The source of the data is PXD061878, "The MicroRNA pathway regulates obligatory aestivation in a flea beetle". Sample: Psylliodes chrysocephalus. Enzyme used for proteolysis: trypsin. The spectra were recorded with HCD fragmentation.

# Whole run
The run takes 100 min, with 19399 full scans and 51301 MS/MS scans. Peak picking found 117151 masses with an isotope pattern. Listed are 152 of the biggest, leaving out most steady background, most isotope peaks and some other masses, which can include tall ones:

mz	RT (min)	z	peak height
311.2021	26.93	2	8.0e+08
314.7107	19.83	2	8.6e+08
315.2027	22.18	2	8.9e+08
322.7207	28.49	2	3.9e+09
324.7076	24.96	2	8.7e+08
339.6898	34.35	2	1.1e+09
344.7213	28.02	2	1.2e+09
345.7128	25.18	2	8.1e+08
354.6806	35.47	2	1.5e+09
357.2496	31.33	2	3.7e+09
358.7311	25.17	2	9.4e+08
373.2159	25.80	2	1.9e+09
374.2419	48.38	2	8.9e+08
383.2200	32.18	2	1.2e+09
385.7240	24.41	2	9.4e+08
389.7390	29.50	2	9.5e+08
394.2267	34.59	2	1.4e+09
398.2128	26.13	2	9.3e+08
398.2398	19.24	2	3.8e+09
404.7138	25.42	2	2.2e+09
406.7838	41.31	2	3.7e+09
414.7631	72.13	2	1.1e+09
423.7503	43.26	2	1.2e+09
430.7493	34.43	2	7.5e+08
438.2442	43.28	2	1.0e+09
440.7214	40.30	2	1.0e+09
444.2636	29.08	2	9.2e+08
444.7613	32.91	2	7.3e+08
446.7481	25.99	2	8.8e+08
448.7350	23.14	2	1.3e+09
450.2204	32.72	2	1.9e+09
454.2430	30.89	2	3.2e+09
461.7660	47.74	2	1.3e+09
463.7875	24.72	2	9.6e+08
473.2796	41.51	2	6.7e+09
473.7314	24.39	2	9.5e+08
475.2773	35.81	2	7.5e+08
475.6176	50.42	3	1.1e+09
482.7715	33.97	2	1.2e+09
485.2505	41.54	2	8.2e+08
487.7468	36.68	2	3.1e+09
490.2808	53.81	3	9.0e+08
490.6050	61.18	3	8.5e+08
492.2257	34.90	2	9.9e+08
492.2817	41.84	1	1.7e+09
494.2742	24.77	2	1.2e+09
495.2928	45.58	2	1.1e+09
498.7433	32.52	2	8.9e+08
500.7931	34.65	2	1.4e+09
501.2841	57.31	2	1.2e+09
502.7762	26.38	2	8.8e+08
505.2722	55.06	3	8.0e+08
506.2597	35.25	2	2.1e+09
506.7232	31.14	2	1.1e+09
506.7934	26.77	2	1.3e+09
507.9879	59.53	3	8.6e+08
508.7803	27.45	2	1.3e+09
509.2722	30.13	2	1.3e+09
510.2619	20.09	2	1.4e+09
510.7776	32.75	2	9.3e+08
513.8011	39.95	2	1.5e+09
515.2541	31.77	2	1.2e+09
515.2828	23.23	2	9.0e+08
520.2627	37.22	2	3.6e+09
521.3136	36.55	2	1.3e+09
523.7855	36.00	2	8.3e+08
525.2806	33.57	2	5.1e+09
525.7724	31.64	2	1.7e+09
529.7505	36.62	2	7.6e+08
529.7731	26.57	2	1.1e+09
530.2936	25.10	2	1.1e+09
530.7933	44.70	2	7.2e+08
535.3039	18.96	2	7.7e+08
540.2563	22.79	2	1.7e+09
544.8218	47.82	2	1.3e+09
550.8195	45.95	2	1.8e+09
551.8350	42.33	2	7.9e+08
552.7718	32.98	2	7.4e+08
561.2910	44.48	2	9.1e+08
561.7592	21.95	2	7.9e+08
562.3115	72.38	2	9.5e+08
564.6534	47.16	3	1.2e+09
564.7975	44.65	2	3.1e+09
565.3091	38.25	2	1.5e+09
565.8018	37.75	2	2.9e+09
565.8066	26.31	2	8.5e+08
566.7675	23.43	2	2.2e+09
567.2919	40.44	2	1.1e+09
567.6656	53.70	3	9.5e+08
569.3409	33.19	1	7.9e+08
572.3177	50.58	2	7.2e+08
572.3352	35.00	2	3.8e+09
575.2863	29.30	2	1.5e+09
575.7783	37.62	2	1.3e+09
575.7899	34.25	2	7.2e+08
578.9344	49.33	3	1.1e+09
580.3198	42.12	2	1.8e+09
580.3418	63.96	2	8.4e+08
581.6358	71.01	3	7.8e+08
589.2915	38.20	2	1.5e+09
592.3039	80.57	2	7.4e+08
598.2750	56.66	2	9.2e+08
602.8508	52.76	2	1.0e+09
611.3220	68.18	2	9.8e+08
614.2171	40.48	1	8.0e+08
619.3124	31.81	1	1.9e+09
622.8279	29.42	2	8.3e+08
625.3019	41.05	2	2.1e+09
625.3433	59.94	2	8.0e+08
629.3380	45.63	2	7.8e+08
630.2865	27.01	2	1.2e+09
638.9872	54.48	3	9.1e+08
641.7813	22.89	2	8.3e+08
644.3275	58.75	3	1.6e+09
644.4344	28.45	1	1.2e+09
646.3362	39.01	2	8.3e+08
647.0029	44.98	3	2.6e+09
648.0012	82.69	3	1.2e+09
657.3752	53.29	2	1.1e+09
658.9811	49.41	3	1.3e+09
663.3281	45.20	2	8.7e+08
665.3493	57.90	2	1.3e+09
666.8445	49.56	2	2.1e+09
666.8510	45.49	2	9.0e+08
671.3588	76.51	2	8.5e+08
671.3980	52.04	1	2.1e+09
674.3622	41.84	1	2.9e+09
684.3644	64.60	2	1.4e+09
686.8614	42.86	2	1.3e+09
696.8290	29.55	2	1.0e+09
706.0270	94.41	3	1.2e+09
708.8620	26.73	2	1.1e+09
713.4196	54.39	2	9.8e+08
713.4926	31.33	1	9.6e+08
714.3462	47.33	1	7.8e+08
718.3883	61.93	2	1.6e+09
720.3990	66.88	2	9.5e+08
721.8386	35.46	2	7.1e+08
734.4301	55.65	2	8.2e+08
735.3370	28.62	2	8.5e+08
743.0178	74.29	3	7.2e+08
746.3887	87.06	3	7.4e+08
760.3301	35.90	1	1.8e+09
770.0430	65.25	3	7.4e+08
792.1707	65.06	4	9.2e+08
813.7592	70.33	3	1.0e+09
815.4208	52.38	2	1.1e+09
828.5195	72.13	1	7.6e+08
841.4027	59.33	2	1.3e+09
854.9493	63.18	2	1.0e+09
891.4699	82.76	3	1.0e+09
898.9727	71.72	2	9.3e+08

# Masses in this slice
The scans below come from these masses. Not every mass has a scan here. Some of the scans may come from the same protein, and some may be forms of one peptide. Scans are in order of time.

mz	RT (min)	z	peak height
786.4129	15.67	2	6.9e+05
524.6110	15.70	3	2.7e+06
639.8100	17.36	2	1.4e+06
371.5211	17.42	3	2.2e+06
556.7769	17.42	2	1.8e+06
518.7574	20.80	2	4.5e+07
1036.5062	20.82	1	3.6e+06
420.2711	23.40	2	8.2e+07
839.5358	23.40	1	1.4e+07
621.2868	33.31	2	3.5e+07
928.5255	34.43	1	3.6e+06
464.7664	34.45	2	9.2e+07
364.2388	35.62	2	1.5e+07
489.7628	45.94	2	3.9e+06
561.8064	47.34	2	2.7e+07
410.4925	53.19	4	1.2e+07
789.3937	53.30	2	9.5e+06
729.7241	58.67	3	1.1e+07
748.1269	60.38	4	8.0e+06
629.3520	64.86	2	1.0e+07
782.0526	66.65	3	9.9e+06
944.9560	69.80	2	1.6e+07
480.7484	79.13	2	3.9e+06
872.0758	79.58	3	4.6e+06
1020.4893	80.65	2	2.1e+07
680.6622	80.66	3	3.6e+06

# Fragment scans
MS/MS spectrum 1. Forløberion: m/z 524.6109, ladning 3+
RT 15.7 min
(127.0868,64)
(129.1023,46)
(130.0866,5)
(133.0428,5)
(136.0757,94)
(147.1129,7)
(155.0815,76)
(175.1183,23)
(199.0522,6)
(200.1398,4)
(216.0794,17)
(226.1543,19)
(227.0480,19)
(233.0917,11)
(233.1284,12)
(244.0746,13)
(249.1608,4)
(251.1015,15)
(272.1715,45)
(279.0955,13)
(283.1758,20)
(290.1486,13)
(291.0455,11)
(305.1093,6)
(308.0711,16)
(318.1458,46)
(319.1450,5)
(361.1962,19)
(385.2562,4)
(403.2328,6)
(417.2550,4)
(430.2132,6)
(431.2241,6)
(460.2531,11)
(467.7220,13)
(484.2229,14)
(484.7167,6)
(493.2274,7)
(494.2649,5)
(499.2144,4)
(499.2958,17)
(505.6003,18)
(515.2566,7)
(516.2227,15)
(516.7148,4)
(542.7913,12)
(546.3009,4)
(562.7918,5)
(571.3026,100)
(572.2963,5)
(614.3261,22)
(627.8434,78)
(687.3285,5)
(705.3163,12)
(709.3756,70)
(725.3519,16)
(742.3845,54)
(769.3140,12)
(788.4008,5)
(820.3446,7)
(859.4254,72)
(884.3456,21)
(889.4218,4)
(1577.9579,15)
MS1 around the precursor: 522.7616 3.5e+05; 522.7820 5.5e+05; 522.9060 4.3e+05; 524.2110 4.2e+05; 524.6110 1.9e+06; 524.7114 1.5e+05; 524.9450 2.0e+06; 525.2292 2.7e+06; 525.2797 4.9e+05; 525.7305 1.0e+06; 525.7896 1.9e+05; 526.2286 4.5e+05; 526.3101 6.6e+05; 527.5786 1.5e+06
Fragment annotation: 175.12 y_1+ +R | 417.26 y_3+ +NK | 546.30 y_4+ +E | 859.43 y_7+ +PSE | 430.21 y_7++ | 494.26 y_8++ +K | 542.79 y_9++ +P | 571.30 y_10++ +G | 627.84 y_11++ +L | 709.38 y_12++ +Y | 505.60 y_13+++ +P | 155.08 b_2+ +GP | 318.15 b_3+ +Y | 431.22 b_4+ +L | 562.79 y_10-NH3++ | 127.09 a_2+ | 290.15 a_3+ | 403.23 a_4+ | 226.15 internal PK | 283.18 internal GPK | 136.08 immonium Y
Suggested sequence: GPYLGPKPSEENKR - 0.99
Source protein: Calponin-homology (CH) domain-containing protein (PSYICH_LOCUS6789, A0A9P0GE06)
Likely also present: C(+57.02)M(+15.99)QDNLPR (2+), giving 272.17 y_2+ | 308.07 b_2+ | 385.26 y_3+ | 499.30 y_4+ | 614.33 y_5+ | 742.38 y_6+ | 889.42 y_7+

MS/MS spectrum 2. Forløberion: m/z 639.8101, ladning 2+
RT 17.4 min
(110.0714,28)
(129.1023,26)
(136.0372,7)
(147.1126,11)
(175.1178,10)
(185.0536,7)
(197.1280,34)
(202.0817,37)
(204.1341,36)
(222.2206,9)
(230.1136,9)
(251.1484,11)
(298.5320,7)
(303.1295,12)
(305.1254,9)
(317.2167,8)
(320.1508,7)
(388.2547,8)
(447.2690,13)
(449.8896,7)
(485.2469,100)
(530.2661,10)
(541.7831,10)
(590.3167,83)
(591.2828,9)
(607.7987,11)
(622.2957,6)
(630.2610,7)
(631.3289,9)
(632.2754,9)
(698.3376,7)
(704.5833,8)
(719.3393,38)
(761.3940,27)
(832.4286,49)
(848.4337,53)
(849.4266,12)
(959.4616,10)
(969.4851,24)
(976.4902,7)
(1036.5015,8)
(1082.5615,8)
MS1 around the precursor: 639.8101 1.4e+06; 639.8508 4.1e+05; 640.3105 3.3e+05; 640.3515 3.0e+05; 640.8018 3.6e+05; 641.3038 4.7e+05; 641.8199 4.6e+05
Fragment annotation: 147.11 y_1+ +K | 204.13 y_2+ +G | 317.22 y_3+ +L | 388.25 y_4+ +A | 761.39 y_8+ | 848.43 y_9+ +S | 976.49 y_10+ +Q | 202.08 b_2+ +SN | 303.13 b_3+ +T | 129.10 y_1-H2O+ | 959.46 y_10-NH3+ | 530.27 y_11-H2O++ | 185.05 b_2-NH3+
Suggested sequence: SNTQSGGMQALGK - 0.99
Source protein: Eukaryotic translation initiation factor 3 subunit D (PSYICH_LOCUS6663, A0A9P0CMT1)

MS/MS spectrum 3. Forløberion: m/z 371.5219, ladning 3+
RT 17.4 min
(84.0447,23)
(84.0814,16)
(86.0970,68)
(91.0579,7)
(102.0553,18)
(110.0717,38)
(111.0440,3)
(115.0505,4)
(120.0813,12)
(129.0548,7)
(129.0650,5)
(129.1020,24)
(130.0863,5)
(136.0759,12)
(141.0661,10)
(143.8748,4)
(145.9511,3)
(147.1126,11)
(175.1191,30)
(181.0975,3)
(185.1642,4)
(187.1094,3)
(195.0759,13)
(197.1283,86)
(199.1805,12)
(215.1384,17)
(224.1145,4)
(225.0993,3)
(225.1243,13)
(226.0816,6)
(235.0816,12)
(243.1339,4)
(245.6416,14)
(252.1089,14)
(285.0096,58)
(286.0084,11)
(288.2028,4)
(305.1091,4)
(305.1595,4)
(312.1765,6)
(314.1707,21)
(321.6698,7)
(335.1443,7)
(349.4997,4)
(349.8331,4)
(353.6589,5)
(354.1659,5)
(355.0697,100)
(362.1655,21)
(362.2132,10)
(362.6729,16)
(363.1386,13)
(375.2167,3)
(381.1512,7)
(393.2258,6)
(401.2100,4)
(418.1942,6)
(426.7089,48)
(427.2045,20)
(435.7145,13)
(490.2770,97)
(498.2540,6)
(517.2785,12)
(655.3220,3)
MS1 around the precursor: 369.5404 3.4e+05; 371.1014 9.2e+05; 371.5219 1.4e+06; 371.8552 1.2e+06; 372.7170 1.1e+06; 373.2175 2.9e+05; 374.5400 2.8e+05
Fragment annotation: 175.12 y_1+ +R | 393.23 y_3+ +AF | 490.28 y_4+ +P | 245.64 y_4++ | 314.17 y_5++ +H | 435.71 y_7++ +EN | 243.13 b_2+ +EL | 305.16 y_2-NH3+ | 375.22 y_3-H2O+ | 426.71 y_7-H2O++ | 427.20 y_7-NH3++ | 225.12 b_2-H2O+ | 354.17 b_3-H2O+ | 102.06 a_1+ | 215.14 a_2+ | 224.11 internal NH-CO | 252.11 internal NH | 363.14 internal ENH-H2O | 381.15 internal ENH | 84.04 immonium E-H2O | 86.10 immonium L/I | 110.07 immonium H | 120.08 immonium F
Suggested sequence: ELENHPAFR - 0.95
Source protein: maleylacetoacetate isomerase (PSYICH_LOCUS11012, A0A9P0D2C6)

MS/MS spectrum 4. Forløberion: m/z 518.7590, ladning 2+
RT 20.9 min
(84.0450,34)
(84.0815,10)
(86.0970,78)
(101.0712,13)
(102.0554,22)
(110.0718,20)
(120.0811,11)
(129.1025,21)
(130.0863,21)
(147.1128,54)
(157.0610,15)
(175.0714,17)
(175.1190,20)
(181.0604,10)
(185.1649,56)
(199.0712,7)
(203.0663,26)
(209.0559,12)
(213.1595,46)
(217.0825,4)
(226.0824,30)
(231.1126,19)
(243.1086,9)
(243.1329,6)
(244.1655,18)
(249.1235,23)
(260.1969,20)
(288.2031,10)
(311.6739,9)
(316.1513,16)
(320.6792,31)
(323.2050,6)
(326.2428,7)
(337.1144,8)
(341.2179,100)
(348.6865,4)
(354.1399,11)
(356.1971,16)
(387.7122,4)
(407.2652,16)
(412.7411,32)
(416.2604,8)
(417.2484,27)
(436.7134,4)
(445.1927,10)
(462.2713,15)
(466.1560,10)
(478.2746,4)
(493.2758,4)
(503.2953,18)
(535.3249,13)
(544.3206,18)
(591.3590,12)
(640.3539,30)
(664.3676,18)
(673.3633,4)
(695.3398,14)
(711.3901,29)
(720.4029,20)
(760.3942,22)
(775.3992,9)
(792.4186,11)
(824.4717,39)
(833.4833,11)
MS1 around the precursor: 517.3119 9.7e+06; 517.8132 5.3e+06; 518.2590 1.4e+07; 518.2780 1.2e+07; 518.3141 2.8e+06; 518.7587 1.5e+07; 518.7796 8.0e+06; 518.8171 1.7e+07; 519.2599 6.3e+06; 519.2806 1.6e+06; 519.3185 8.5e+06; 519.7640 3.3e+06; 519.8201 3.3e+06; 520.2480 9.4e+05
Fragment annotation: 175.12 y_1+ +R | 288.20 y_2+ +L | 416.26 y_3+ +Q | 544.32 y_4+ +Q | 673.36 y_5+ +E | 760.39 y_6+ +S | 102.06 a_1+ | 249.12 a_2+ | 84.05 immonium E-H2O | 86.10 immonium L/I | 101.07 immonium Q | 120.08 immonium F
Suggested sequence: EFSEQQLR - 0.95
Source protein: Calponin-homology (CH) domain-containing protein (PSYICH_LOCUS6789, A0A9P0GE06)
Likely also present: IVLAHTNLR (2+), giving 213.16 b_2+ | 326.24 b_3+ | 503.30 y_4+ | 640.35 y_5+ | 711.39 y_6+ | 824.47 y_7+

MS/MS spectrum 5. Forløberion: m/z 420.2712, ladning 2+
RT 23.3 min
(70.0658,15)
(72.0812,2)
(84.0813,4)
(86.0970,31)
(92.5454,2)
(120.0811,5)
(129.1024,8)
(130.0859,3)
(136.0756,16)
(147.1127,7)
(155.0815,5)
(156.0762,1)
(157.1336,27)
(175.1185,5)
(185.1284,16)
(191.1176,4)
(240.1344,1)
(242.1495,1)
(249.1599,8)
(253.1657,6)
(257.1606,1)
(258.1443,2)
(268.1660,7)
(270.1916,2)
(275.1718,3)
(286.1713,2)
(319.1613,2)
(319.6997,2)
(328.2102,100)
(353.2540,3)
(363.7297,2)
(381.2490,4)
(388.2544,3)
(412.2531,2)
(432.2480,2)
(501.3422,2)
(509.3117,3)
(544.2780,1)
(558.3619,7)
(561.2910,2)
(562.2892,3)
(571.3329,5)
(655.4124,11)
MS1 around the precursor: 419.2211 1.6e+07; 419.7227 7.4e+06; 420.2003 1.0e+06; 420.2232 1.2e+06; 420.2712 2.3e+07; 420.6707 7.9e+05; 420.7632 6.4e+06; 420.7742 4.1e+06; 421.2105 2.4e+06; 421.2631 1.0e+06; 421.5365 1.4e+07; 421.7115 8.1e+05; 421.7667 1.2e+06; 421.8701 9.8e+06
Fragment annotation: 147.11 y_1+ +K | 275.17 y_2+ +Q | 388.25 y_3+ +I | 501.34 y_4+ +I | 558.36 y_5+ +G | 655.41 y_6+ +P | 328.21 y_6++ | 363.73 y_7++ +A | 185.13 b_2+ +LA | 129.10 y_1-H2O+ | 130.09 y_1-NH3+ | 257.16 y_2-H2O+ | 258.14 y_2-NH3+ | 319.70 y_6-NH3++ | 157.13 a_2+ | 155.08 internal PG | 242.15 internal IQ | 268.17 internal PGI | 381.25 internal PGII | 412.25 internal GIIQ | 509.31 internal PGIIQ | 70.07 immonium P | 84.08 immonium K-NH3 | 86.10 immonium L/I
Suggested sequence: LAPGIIQK - 0.99
Source protein: Calponin-homology (CH) domain-containing protein (PSYICH_LOCUS6789, A0A9P0GE06)

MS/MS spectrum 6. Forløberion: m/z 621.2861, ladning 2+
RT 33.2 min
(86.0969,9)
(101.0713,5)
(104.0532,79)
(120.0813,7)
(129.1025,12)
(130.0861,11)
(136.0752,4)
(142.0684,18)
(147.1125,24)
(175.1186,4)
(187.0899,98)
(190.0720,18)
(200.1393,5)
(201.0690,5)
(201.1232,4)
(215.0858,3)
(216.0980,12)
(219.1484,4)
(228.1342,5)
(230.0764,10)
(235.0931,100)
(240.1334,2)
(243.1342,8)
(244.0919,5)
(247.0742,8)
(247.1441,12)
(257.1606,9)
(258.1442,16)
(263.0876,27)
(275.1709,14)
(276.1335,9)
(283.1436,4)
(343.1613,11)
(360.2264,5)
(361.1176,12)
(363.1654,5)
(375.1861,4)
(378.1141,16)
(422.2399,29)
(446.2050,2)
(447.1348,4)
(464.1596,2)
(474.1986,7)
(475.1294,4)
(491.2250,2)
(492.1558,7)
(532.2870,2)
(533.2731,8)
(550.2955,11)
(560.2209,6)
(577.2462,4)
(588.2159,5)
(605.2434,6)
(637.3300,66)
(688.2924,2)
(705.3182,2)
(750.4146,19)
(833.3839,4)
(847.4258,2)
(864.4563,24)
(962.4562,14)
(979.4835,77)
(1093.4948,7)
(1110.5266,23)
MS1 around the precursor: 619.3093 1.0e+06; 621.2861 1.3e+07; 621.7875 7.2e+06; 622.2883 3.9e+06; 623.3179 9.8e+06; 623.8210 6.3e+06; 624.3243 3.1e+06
Fragment annotation: 147.11 y_1+ +K | 275.17 y_2+ +Q | 422.24 y_3+ +F | 550.30 y_4+ +Q | 637.33 y_5+ +S | 750.41 y_6+ +L | 864.46 y_7+ +N | 979.48 y_8+ +D | 1110.53 y_9+ +M | 263.09 b_2+ +MM | 378.11 b_3+ +D | 492.16 b_4+ +N | 605.24 b_5+ +L | 129.10 y_1-H2O+ | 130.09 y_1-NH3+ | 257.16 y_2-H2O+ | 258.14 y_2-NH3+ | 532.29 y_4-H2O+ | 533.27 y_4-NH3+ | 847.43 y_7-NH3+ | 962.46 y_8-NH3+ | 1093.49 y_9-NH3+ | 475.13 b_4-NH3+ | 588.22 b_5-NH3+ | 235.09 a_2+ | 464.16 a_4+ | 577.25 a_5+ | 200.14 internal NL-CO | 201.12 internal LS | 216.10 internal SQ | 228.13 internal NL | 230.08 internal DN | 247.07 internal MD | 276.13 internal QF | 343.16 internal DNL | 361.12 internal MDN | 363.17 internal SQF | 474.20 internal MDNL | 491.23 internal SQFQ | 86.10 immonium L/I | 101.07 immonium Q | 104.05 immonium M | 120.08 immonium F
Suggested sequence: MMDNLSQFQK - 0.99
Source protein: Calponin-homology (CH) domain-containing protein (PSYICH_LOCUS6789, A0A9P0GE06)

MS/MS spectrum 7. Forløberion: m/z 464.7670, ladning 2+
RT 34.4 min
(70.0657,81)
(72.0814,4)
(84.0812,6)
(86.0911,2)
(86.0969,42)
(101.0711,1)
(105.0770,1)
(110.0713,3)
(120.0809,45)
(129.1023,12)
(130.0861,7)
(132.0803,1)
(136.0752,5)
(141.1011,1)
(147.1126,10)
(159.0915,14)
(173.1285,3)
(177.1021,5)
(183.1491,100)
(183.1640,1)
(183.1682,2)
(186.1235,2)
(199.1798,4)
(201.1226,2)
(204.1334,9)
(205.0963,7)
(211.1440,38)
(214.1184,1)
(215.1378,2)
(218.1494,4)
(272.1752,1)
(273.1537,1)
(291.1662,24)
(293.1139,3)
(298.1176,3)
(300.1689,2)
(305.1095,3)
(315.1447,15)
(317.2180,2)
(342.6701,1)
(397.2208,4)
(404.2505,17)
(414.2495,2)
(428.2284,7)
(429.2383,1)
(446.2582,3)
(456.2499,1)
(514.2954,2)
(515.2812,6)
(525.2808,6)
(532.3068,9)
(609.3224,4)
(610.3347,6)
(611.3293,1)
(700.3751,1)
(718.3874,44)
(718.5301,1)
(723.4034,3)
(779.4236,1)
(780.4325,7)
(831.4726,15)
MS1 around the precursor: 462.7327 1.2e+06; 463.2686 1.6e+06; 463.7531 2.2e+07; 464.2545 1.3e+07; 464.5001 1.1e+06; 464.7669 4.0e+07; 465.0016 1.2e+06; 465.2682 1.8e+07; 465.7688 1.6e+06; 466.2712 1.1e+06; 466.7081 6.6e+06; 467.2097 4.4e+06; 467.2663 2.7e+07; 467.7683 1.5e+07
Fragment annotation: 147.11 y_1+ +K | 204.13 y_2+ +G | 291.17 y_3+ +S | 404.25 y_4+ +I | 532.31 y_5+ +Q | 718.39 y_6+ +W | 831.47 y_7+ +L | 211.14 b_2+ +PL | 397.22 b_3+ +W | 525.28 b_4+ +Q | 129.10 y_1-H2O+ | 130.09 y_1-NH3+ | 186.12 y_2-H2O+ | 273.15 y_3-H2O+ | 514.30 y_5-H2O+ | 515.28 y_5-NH3+ | 700.38 y_6-H2O+ | 183.15 a_2+ | 456.25 prec-NH3++ | 173.13 internal IS-CO | 201.12 internal IS | 272.18 internal LW-CO | 300.17 internal LW | 315.14 internal WQ | 428.23 internal LWQ | 70.07 immonium P | 84.08 immonium K-NH3 | 86.10 immonium L/I | 101.07 immonium Q | 159.09 immonium W
Suggested sequence: PLWQISGK - 0.99
Source protein: Calponin-homology (CH) domain-containing protein (PSYICH_LOCUS6789, A0A9P0GE06)

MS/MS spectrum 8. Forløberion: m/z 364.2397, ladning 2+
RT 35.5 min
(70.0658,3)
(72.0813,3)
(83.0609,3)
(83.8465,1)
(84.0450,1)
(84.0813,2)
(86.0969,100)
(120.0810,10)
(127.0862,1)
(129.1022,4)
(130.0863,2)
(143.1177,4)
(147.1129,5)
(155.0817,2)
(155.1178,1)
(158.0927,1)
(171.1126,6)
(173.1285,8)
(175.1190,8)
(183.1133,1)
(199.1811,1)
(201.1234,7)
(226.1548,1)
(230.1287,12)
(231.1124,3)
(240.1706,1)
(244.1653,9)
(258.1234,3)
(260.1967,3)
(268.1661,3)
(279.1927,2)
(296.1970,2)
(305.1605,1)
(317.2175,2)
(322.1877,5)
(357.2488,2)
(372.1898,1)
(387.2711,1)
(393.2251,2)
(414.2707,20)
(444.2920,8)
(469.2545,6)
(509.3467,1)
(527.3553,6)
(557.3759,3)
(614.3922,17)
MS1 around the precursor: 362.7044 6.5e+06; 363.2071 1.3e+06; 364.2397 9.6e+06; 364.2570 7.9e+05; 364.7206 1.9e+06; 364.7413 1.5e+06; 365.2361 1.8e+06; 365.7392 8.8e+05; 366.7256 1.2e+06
Fragment annotation: 147.11 y_1+ +K | 260.20 y_2+ +I | 317.22 y_3+ +G | 414.27 y_4+ +P | 527.36 y_5+ +L | 614.39 y_6+ +S | 201.12 b_2+ +LS | 129.10 y_1-H2O+ | 130.09 y_1-NH3+ | 183.11 b_2-H2O+ | 296.20 b_3-H2O+ | 173.13 a_2+ | 127.09 internal PG-CO | 143.12 internal GI-CO | 155.08 internal PG | 171.11 internal GI | 268.17 internal LPG | 70.07 immonium P | 84.08 immonium K-NH3 | 86.10 immonium L/I
Suggested sequence: LSLPGIK - 0.95
Source protein: Eukaryotic translation initiation factor 3 subunit D (PSYICH_LOCUS6663, A0A9P0CMT1)

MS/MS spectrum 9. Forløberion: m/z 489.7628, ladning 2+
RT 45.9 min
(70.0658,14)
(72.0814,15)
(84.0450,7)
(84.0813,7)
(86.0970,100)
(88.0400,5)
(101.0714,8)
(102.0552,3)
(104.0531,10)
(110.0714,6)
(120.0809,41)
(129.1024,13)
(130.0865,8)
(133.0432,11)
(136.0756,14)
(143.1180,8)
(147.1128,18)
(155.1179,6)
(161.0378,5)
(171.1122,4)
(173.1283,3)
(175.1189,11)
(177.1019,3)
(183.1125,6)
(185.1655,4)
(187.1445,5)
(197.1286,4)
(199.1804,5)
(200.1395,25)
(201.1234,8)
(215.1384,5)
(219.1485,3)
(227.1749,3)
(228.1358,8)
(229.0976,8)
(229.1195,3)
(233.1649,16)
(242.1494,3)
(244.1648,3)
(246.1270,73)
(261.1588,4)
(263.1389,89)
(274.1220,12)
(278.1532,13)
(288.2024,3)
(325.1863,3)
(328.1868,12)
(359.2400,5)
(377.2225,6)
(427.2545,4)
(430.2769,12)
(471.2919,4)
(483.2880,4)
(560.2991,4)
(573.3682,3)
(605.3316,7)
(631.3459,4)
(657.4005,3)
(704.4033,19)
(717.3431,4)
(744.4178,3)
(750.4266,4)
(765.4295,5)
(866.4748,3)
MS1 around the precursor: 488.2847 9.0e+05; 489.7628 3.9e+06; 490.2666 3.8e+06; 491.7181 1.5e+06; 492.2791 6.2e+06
Fragment annotation: 147.11 y_1+ +K | 278.15 y_2+ +M | 377.22 y_3+ +V | 605.33 y_5+ +DI | 704.40 y_6+ +V | 274.12 b_2+ +C(+57.02)I | 129.10 y_1-H2O+ | 130.09 y_1-NH3+ | 133.04 a_1+ | 246.13 a_2+ | 201.12 internal DI-CO | 229.12 internal DI | 328.19 internal IVD | 427.25 internal VDIV | 72.08 immonium V | 84.08 immonium K-NH3 | 86.10 immonium L/I | 88.04 immonium D | 104.05 immonium M
Suggested sequence: C(+57.02)IVDIVMK isolated at M+1 - 0.75
Source protein: Eukaryotic translation initiation factor 3 subunit D (PSYICH_LOCUS6663, A0A9P0CMT1), if the peptide is right

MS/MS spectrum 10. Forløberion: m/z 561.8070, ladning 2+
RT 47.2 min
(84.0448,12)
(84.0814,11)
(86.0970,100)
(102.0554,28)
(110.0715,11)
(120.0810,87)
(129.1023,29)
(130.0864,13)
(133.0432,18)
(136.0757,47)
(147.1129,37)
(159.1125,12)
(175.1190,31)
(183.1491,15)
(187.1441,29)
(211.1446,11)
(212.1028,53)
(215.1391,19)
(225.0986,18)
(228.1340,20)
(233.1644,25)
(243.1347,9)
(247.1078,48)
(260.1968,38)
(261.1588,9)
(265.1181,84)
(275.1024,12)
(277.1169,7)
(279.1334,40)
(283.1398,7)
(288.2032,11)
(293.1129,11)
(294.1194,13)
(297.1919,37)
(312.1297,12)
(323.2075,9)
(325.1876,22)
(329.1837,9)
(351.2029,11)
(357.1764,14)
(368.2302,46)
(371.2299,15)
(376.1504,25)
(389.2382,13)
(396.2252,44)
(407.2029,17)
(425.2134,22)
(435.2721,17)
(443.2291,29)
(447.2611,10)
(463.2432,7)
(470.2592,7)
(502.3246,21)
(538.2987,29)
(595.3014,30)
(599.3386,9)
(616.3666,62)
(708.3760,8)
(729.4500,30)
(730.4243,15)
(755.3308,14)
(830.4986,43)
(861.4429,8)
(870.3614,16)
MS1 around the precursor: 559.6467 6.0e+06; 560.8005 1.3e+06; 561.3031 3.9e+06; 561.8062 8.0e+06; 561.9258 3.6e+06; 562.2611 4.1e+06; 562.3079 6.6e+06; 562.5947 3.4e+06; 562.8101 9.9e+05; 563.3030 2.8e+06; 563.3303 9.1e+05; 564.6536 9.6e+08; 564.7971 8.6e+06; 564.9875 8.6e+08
Fragment annotation: 147.11 y_1+ +K | 260.20 y_2+ +L | 389.24 y_3+ +E | 502.32 y_4+ +L | 616.37 y_5+ +N | 729.45 y_6+ +L | 830.50 y_7+ +T | 293.11 b_2+ +EY | 129.10 y_1-H2O+ | 130.09 y_1-NH3+ | 371.23 y_3-H2O+ | 599.34 y_5-NH3+ | 275.10 b_2-H2O+ | 376.15 b_3-H2O+ | 102.06 a_1+ | 265.12 a_2+ | 329.18 internal TLN | 357.18 internal NLE | 470.26 internal LNLE | 84.04 immonium E-H2O | 84.08 immonium K-NH3 | 86.10 immonium L/I | 136.08 immonium Y
Suggested sequence: EYTLNLELK - 0.99
Source protein: C-type lectin domain-containing protein (PSYICH_LOCUS7228, A0A9P0CVH3)
Likely also present: SHSIIFEDC(+57.02)C(+57.02)FLR (3+), giving 175.12 y_1+ | 225.10 b_2+ | 288.20 y_2+ | 312.13 b_3+ | 425.21 b_4+ | 435.27 y_3+ | 538.30 b_5+ | 595.30 y_4+ | 755.33 y_5+ | 870.36 y_6+

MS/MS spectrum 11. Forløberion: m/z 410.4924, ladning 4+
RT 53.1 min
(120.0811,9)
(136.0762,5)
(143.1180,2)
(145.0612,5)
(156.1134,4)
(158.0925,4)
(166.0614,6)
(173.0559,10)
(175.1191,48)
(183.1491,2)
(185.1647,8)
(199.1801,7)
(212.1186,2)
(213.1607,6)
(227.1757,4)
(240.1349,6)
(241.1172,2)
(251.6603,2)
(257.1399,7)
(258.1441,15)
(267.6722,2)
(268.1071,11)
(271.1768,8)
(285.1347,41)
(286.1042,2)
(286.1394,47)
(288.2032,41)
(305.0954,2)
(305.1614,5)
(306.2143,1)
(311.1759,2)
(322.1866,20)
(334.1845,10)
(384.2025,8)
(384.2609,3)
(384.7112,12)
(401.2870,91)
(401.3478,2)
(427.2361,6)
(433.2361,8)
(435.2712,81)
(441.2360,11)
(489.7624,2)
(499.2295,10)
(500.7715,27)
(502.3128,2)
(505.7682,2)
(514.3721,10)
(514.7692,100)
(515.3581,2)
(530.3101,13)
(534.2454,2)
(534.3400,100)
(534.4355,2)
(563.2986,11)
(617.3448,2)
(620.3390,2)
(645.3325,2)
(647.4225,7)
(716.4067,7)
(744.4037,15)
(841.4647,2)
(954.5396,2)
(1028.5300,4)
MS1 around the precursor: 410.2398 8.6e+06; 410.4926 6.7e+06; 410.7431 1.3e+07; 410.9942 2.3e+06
Fragment annotation: 175.12 y_1+ +R | 288.20 y_2+ +L | 401.29 y_3+ +I | 514.37 y_4+ +I | 306.21 y_5++ +P | 285.13 b_2+ +FH | 384.20 b_3+ +V | 499.23 b_4+ +D | 384.71 b_6++ +LR | 433.24 b_7++ +P | 1028.53 b_8+ +Y | 514.77 b_8++ | 563.30 b_9++ +P | 158.09 y_1-NH3+ | 271.18 y_2-NH3+ | 384.26 y_3-NH3+ | 505.77 b_8-H2O++ | 257.14 a_2+ | 199.18 internal II-CO | 227.18 internal II | 530.31 internal LRPY | 120.08 immonium F | 136.08 immonium Y
Suggested sequence: FHVDLRPYPIILR - 0.99
Source protein: maleylacetoacetate isomerase (PSYICH_LOCUS11012, A0A9P0D2C6)

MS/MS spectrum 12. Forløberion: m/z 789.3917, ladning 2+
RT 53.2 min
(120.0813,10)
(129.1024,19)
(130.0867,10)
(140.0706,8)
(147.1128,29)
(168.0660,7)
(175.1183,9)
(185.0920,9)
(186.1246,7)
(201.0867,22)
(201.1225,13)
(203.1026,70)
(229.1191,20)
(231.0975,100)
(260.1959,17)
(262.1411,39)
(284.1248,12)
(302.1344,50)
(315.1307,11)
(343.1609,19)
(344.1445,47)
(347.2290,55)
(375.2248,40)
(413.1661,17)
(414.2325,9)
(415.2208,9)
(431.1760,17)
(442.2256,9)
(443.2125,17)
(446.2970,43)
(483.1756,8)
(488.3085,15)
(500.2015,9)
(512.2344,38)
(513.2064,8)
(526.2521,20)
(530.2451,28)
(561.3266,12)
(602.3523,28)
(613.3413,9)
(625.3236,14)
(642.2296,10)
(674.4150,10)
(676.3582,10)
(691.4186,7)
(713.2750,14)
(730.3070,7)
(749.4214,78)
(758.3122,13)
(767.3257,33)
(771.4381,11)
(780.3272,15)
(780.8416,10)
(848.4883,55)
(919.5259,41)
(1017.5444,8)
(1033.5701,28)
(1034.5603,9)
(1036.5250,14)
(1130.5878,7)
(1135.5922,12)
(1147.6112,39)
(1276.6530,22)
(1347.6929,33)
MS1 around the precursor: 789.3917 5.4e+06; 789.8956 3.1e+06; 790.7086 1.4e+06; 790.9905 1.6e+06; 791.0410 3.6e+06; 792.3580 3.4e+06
Fragment annotation: 147.11 y_1+ +K | 262.14 y_2+ +D | 375.22 y_3+ +L | 488.31 y_4+ +I | 602.35 y_5+ +N | 749.42 y_6+ +F | 848.49 y_7+ +V | 919.53 y_8+ +A | 1033.57 y_9+ +N | 1147.61 y_10+ +N | 1276.65 y_11+ +E | 1347.69 y_12+ +A | 231.10 b_2+ +TE | 302.13 b_3+ +A | 431.18 b_4+ +E | 730.31 b_7+ +NNA | 129.10 y_1-H2O+ | 130.09 y_1-NH3+ | 1130.59 y_10-NH3+ | 284.12 b_3-H2O+ | 413.17 b_4-H2O+ | 713.28 b_7-NH3+ | 203.10 a_2+ | 201.09 internal EA | 201.12 internal LD-CO | 229.12 internal LD | 315.13 internal AEN | 120.08 immonium F
Suggested sequence: TEAENNAVFNILDK - 0.99
Source protein: C-type lectin domain-containing protein (PSYICH_LOCUS7228, A0A9P0CVH3)

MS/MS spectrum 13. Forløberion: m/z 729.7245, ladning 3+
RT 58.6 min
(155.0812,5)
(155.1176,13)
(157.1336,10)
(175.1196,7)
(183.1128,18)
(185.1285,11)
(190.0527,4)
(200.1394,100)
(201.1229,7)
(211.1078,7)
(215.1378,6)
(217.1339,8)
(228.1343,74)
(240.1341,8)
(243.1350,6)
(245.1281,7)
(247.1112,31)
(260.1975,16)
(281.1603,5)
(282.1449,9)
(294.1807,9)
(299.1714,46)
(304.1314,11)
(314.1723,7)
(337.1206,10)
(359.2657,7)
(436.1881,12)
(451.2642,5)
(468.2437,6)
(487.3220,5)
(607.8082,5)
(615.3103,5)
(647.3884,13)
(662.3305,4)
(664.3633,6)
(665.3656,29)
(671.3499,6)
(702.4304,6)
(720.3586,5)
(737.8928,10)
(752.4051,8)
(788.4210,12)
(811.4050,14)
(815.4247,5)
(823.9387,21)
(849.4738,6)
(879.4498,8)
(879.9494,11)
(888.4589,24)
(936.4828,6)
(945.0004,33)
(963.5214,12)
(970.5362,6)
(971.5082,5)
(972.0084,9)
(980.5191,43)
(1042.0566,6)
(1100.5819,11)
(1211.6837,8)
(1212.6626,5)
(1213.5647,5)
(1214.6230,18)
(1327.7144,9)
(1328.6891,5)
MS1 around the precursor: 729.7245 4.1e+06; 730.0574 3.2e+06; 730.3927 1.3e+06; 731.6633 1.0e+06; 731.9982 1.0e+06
Fragment annotation: 260.20 y_2+ +LK | 359.27 y_3+ +V | 487.32 y_4+ +Q | 849.47 y_7+ +FSQ | 963.52 y_8+ +N | 1100.58 y_9+ +H | 1214.62 y_10+ +N | 1327.71 y_11+ +I | 664.36 y_11++ | 737.89 y_12++ +F | 788.42 y_13++ +T | 823.94 y_14++ +A | 888.46 y_15++ +E | 945.00 y_16++ +L | 980.52 y_17++ +A | 228.13 b_2+ +NL | 299.17 b_3+ +A | 815.42 y_14-NH3++ | 879.45 y_15-H2O++ | 879.95 y_15-NH3++ | 936.48 y_16-NH3++ | 971.51 y_17-H2O++ | 972.01 y_17-NH3++ | 211.11 b_2-NH3+ | 281.16 b_3-H2O+ | 282.14 b_3-NH3+ | 200.14 a_2+ | 157.13 internal LA-CO | 185.13 internal LA | 215.14 internal LE-CO | 243.14 internal LE | 314.17 internal ALE
Suggested sequence: NLALEATFINHNFSQQVLK - 0.99
Source protein: Eukaryotic translation initiation factor 3 subunit D (PSYICH_LOCUS6663, A0A9P0CMT1)

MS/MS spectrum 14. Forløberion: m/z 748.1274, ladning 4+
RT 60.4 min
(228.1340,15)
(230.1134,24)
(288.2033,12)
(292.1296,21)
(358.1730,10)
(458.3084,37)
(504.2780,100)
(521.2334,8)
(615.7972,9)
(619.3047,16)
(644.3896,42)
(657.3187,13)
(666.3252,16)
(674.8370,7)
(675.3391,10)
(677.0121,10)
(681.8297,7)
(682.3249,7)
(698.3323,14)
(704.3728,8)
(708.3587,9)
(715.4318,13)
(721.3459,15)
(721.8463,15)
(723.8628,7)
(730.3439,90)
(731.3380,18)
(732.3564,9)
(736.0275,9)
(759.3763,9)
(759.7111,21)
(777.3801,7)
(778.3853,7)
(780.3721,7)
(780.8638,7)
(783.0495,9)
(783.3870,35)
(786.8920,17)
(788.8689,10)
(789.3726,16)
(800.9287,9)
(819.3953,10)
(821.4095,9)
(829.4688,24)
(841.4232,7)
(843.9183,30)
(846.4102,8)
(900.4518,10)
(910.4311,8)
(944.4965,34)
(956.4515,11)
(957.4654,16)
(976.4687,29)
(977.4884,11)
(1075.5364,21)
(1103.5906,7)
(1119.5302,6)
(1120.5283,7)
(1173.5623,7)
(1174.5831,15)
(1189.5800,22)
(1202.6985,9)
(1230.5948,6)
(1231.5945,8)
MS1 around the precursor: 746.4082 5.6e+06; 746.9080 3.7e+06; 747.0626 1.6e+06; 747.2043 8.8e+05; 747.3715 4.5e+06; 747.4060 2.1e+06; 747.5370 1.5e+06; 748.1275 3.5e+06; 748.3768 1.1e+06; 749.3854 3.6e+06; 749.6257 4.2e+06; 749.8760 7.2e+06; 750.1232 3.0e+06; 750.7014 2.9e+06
Fragment annotation: 288.20 y_2+ +LR | 458.31 y_4+ +GI | 644.39 y_5+ +W | 715.43 y_6+ +A | 829.47 y_7+ +N | 944.50 y_8+ +D | 1075.54 y_9+ +M | 1189.58 y_10+ +N | 230.11 b_2+ +TQ | 358.17 b_3+ +Q | 521.23 b_4+ +Y | 1230.59 b_10+ | 615.80 b_10++ | 666.33 b_11++ +T | 730.34 b_12++ +Q | 786.89 b_13++ +I | 843.92 b_14++ +N | 900.45 b_15++ +L | 957.47 b_16++ +N | 682.32 b_17+++ +M | 657.32 b_11-H2O++ | 721.35 b_12-H2O++ | 721.85 b_12-NH3++ | 778.39 b_13-NH3++ | 228.13 internal IN | 292.13 internal QY | 1231.59 b_10+ isotope
Suggested sequence: TQQYKPHEFATQINLNMDNAWGILR isolated at M+1 - 0.99
Source protein: Eukaryotic translation initiation factor 3 subunit D (PSYICH_LOCUS6663, A0A9P0CMT1)

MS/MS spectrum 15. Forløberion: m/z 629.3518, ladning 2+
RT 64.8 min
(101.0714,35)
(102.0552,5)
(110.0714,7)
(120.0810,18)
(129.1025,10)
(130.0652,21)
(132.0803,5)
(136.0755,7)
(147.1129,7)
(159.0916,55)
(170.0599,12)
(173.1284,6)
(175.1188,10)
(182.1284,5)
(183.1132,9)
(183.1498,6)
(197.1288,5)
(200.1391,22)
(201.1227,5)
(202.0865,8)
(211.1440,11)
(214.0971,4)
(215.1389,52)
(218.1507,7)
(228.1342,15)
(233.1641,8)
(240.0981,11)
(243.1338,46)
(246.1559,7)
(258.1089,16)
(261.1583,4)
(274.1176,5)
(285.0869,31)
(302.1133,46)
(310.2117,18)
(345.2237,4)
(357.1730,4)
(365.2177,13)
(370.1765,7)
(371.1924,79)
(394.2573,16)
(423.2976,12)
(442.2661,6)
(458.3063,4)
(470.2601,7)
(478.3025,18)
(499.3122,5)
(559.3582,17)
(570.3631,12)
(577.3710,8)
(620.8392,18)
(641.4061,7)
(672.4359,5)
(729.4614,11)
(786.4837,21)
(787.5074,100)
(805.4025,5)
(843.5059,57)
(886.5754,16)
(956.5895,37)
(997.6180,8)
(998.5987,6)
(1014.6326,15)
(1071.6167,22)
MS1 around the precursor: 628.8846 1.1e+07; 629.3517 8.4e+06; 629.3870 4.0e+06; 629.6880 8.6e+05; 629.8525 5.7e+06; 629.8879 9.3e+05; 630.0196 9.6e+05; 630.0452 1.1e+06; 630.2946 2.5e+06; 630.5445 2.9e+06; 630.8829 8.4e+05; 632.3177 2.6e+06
Fragment annotation: 175.12 y_1+ +R | 246.16 y_2+ +A | 345.22 y_3+ +V | 458.31 y_4+ +L | 559.36 y_5+ +T | 672.44 y_6+ +I | 729.46 y_7+ +G | 786.48 y_8+ +G | 843.51 y_9+ +G | 956.59 y_10+ +L | 1071.62 y_11+ +D | 302.11 b_2+ +WD | 274.12 a_2+ | 620.84 prec-NH3++ | 228.13 internal LGG | 159.09 immonium W
Suggested sequence: WDLGGGITLVAR - 0.99
Source protein: Eukaryotic translation initiation factor 3 subunit D (PSYICH_LOCUS6663, A0A9P0CMT1)
Likely also present: IEQVPLVLFAK (2+), giving 147.11 y_1+ | 218.15 y_2+ | 243.13 b_2+ | 365.22 y_3+ | 371.19 b_3+ | 470.26 b_4+ | 478.30 y_4+ | 577.37 y_5+ | 787.51 y_7+ | 886.58 y_8+ | 1014.63 y_9+

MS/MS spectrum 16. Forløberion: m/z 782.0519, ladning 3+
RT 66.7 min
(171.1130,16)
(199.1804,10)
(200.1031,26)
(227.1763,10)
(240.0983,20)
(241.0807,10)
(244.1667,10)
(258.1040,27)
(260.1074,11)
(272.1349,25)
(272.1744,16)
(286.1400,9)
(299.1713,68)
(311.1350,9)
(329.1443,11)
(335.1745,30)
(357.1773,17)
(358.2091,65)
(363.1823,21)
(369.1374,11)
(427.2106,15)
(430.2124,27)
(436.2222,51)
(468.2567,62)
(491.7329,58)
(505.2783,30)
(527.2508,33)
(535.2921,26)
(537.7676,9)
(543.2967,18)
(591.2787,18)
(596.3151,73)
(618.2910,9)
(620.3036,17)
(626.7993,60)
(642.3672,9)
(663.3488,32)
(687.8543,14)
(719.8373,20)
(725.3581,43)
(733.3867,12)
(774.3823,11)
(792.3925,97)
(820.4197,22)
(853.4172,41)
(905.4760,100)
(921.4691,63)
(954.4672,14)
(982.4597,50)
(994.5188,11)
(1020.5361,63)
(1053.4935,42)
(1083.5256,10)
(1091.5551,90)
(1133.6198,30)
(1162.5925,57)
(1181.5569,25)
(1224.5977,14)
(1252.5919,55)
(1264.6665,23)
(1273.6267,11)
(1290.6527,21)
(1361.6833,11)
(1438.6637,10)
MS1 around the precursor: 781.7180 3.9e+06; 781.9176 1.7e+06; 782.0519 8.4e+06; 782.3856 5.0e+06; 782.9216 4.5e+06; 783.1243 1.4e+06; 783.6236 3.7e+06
Fragment annotation: 335.17 y_3+ +GMK | 436.22 y_4+ +T | 535.29 y_5+ +V | 663.35 y_6+ +Q | 792.39 y_7+ +E | 905.48 y_8+ +I | 1091.56 y_9+ +W | 1162.59 y_10+ +A | 1290.65 y_11+ +Q | 1361.68 y_12+ +A | 272.13 b_2+ +RD | 468.26 b_4+ +PV | 596.32 b_5+ +Q | 725.36 b_6+ +E | 363.18 b_6++ | 853.42 b_7+ +Q | 427.21 b_7++ | 982.46 b_8+ +E | 491.73 b_8++ | 1053.49 b_9+ +A | 527.25 b_9++ | 1181.56 b_10+ +Q | 591.28 b_10++ | 1252.59 b_11+ +A | 626.80 b_11++ | 1438.66 b_12+ +W | 719.84 b_12++ | 954.47 b_16++ | 774.38 y_7-H2O+ | 537.77 y_9-NH3++ | 1273.63 y_11-NH3+ | 618.29 b_11-NH3++ | 1224.60 a_11+ | 200.10 internal AQ | 311.14 internal QEA-H2O | 329.14 internal QEA | 357.18 internal VQE
Suggested sequence: RDPVQEQEAQAWIEQVTGMK isolated at M+1 - 0.99
Source protein: Calponin-homology (CH) domain-containing protein (PSYICH_LOCUS6789, A0A9P0GE06)

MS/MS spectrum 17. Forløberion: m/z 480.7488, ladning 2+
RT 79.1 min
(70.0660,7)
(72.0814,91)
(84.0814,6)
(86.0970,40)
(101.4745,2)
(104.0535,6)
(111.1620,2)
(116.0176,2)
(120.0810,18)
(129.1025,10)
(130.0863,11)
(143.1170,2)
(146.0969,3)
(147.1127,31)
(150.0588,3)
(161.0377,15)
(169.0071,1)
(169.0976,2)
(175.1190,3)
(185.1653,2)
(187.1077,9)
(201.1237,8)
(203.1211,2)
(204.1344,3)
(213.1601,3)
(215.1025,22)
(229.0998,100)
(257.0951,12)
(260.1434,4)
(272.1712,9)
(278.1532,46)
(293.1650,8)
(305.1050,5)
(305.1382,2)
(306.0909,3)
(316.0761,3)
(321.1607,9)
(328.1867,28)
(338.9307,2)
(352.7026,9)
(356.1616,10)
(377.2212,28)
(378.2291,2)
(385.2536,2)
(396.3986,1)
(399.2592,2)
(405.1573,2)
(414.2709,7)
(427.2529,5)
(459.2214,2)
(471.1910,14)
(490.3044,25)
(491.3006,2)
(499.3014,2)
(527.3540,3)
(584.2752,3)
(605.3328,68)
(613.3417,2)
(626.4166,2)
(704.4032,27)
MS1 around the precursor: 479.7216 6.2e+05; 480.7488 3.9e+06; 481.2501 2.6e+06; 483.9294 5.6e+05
Fragment annotation: 147.11 y_1+ +K | 278.15 y_2+ +M | 377.22 y_3+ +V | 490.30 y_4+ +I | 605.33 y_5+ +D | 704.40 y_6+ +V | 352.70 y_6++ | 257.10 b_2+ +C(+39.99)I | 356.16 b_3+ +V | 471.19 b_4+ +D | 584.28 b_5+ +I | 129.10 y_1-H2O+ | 130.09 y_1-NH3+ | 260.14 y_2-H2O+ | 116.02 a_1+ | 229.10 a_2+ | 185.17 internal IV-CO | 187.11 internal VD-CO | 213.16 internal IV | 215.10 internal VD | 328.19 internal IVD | 427.25 internal VDIV | 72.08 immonium V | 84.08 immonium K-NH3 | 86.10 immonium L/I | 104.05 immonium M
Suggested sequence: C(+39.99)IVDIVMK - 0.75
Source protein: Eukaryotic translation initiation factor 3 subunit D (PSYICH_LOCUS6663, A0A9P0CMT1), if the peptide is right

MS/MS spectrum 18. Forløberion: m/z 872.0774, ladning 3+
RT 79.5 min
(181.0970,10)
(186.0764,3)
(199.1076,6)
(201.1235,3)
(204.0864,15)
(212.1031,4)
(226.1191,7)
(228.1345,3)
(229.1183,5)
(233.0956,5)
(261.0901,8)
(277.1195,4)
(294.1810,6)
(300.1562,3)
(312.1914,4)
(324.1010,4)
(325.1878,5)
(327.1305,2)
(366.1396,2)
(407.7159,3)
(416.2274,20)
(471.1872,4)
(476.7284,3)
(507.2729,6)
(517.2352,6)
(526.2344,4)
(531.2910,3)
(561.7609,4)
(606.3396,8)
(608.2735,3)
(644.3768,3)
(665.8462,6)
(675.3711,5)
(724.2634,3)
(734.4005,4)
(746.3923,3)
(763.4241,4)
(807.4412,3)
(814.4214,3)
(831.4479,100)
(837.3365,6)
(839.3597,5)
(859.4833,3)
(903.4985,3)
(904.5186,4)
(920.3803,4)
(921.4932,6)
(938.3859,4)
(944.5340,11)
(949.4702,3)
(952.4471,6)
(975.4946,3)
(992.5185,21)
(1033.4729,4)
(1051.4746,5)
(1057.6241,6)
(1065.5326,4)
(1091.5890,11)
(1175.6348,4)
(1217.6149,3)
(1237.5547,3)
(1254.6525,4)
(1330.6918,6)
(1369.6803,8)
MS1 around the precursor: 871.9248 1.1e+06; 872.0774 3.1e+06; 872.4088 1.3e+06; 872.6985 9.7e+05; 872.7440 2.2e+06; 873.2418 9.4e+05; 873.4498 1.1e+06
Fragment annotation: 507.27 y_4+ | 606.34 y_5+ +V | 734.40 y_6+ +Q | 831.45 y_7+ +P | 416.23 y_7++ | 944.53 y_8+ +I | 1057.62 y_9+ +L | 324.10 b_2+ +YC(+57.02) | 724.26 b_6+ | 837.34 b_7+ +I | 938.39 b_8+ +T | 1051.47 b_9+ +I | 1237.55 b_11+ +AD | 814.42 y_7-NH3+ | 407.72 y_7-NH3++ | 920.38 b_8-H2O+ | 1033.47 b_9-H2O+ | 226.12 internal PQ | 228.13 internal QV | 300.16 internal IAD | 325.19 internal PQV
Suggested sequence: YC(+57.02)VGDEITIADC(+57.02)C(+57.02)LIPQVFNAR - 0.99
Source protein: maleylacetoacetate isomerase (PSYICH_LOCUS11012, A0A9P0D2C6)

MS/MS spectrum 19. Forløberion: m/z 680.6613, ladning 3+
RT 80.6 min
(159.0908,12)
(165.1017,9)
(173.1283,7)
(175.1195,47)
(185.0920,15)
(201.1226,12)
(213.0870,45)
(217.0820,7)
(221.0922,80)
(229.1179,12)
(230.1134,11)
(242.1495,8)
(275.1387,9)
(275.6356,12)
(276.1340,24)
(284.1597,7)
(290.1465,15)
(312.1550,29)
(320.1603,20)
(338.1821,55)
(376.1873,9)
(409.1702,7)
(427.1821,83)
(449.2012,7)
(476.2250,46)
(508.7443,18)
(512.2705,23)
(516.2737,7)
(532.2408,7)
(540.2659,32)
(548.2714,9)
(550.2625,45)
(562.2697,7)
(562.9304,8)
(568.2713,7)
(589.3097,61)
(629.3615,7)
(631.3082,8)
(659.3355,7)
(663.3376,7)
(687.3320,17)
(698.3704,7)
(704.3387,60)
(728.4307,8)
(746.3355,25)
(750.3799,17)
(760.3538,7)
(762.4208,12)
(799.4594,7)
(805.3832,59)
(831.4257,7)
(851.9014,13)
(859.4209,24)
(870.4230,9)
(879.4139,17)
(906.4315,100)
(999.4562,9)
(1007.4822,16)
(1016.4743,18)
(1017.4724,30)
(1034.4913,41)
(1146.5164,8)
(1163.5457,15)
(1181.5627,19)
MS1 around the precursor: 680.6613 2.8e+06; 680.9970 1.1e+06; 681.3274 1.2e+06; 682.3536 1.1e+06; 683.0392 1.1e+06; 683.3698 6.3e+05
Fragment annotation: 175.12 y_1+ +R | 290.15 y_2+ +D | 476.23 y_3+ +W | 589.31 y_4+ +L | 704.34 y_5+ +D | 805.38 y_6+ +T | 906.43 y_7+ +T | 1034.49 y_8+ +Q | 1181.56 y_9+ +F | 221.09 b_2+ +YG | 320.16 b_3+ +V | 532.24 b_5+ +PD | 631.31 b_6+ +V | 746.34 b_7+ +D | 859.42 b_8+ +L | 1016.47 y_8-H2O+ | 1017.47 y_8-NH3+ | 508.74 y_8-H2O++ | 1163.55 y_9-H2O+ | 851.90 y_14-H2O++ | 831.43 a_8+ | 185.09 internal PD-CO | 201.12 internal DL-CO | 213.09 internal PD | 217.08 internal TD | 229.12 internal DL | 230.11 internal QT | 276.13 internal FQ | 312.16 internal VPD | 376.19 internal DLF | 427.18 internal PDVD | 540.27 internal PDVDL | 687.33 internal PDVDLF | 159.09 immonium W
Suggested sequence: YGVPDVDLFQTTDLWDR - 0.99
Source protein: Calponin-homology (CH) domain-containing protein (PSYICH_LOCUS6789, A0A9P0GE06)
Likely also present: ASPFLLQYIQESIPDYR (3+), giving 338.18 y_2+ | 550.26 y_4+ | 629.36 b_6+ | 750.38 y_6+ | 1007.48 y_8+

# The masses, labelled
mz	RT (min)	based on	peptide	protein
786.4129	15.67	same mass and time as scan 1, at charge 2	GPYLGPKPSEENKR	Calponin-homology (CH) domain-containing protein (A0A9P0GE06)
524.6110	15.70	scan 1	GPYLGPKPSEENKR	Calponin-homology (CH) domain-containing protein (A0A9P0GE06)
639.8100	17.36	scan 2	SNTQSGGMQALGK	Eukaryotic translation initiation factor 3 subunit D (A0A9P0CMT1)
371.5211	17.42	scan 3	ELENHPAFR	maleylacetoacetate isomerase (A0A9P0D2C6)
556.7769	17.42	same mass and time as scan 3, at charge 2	ELENHPAFR	maleylacetoacetate isomerase (A0A9P0D2C6)
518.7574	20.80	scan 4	EFSEQQLR	Calponin-homology (CH) domain-containing protein (A0A9P0GE06)
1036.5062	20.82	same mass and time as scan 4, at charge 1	EFSEQQLR	Calponin-homology (CH) domain-containing protein (A0A9P0GE06)
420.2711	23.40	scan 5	LAPGIIQK	Calponin-homology (CH) domain-containing protein (A0A9P0GE06)
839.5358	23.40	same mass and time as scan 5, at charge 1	LAPGIIQK	Calponin-homology (CH) domain-containing protein (A0A9P0GE06)
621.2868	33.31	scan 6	MMDNLSQFQK	Calponin-homology (CH) domain-containing protein (A0A9P0GE06)
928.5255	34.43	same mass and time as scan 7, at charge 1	PLWQISGK	Calponin-homology (CH) domain-containing protein (A0A9P0GE06)
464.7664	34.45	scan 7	PLWQISGK	Calponin-homology (CH) domain-containing protein (A0A9P0GE06)
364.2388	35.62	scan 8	LSLPGIK	Eukaryotic translation initiation factor 3 subunit D (A0A9P0CMT1)
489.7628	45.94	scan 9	C(+57.02)IVDIVMK isolated at M+1 (uncertain)	Eukaryotic translation initiation factor 3 subunit D (A0A9P0CMT1), if the peptide is right
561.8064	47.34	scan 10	EYTLNLELK	C-type lectin domain-containing protein (A0A9P0CVH3)
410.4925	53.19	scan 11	FHVDLRPYPIILR	maleylacetoacetate isomerase (A0A9P0D2C6)
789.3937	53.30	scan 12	TEAENNAVFNILDK	C-type lectin domain-containing protein (A0A9P0CVH3)
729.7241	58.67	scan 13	NLALEATFINHNFSQQVLK	Eukaryotic translation initiation factor 3 subunit D (A0A9P0CMT1)
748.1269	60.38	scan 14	TQQYKPHEFATQINLNMDNAWGILR isolated at M+1	Eukaryotic translation initiation factor 3 subunit D (A0A9P0CMT1)
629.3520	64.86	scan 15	WDLGGGITLVAR	Eukaryotic translation initiation factor 3 subunit D (A0A9P0CMT1)
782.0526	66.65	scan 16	RDPVQEQEAQAWIEQVTGMK isolated at M+1	Calponin-homology (CH) domain-containing protein (A0A9P0GE06)
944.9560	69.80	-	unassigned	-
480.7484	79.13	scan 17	C(+39.99)IVDIVMK (uncertain)	Eukaryotic translation initiation factor 3 subunit D (A0A9P0CMT1), if the peptide is right
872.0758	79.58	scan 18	YC(+57.02)VGDEITIADC(+57.02)C(+57.02)LIPQVFNAR	maleylacetoacetate isomerase (A0A9P0D2C6)
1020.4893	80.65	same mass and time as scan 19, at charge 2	YGVPDVDLFQTTDLWDR	Calponin-homology (CH) domain-containing protein (A0A9P0GE06)
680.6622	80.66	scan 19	YGVPDVDLFQTTDLWDR	Calponin-homology (CH) domain-containing protein (A0A9P0GE06)

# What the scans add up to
- Scans 1, 4, 5, 6, 7, 16 and 19: 7 peptides of Calponin-homology (CH) domain-containing protein (PSYICH_LOCUS6789, A0A9P0GE06). These scans cover residues 7-34, 58-65, 75-84, 89-105 and 130-151 of its 184 residues.
- Scans 2, 8, 13, 14 and 15: 5 peptides of Eukaryotic translation initiation factor 3 subunit D (PSYICH_LOCUS6663, A0A9P0CMT1). These scans cover residues 122-134, 184-190, 313-331, 366-377 and 471-495 of its 560 residues. Scans 9 and 17 may belong here too.
- Scans 3, 11 and 18: 3 peptides of maleylacetoacetate isomerase (PSYICH_LOCUS11012, A0A9P0D2C6). These scans cover residues 163-184, 186-198 and 202-210 of its 226 residues.
- Scans 10 and 12: 2 peptides of C-type lectin domain-containing protein (PSYICH_LOCUS7228, A0A9P0CVH3). These scans cover residues 46-54 and 76-89 of its 172 residues.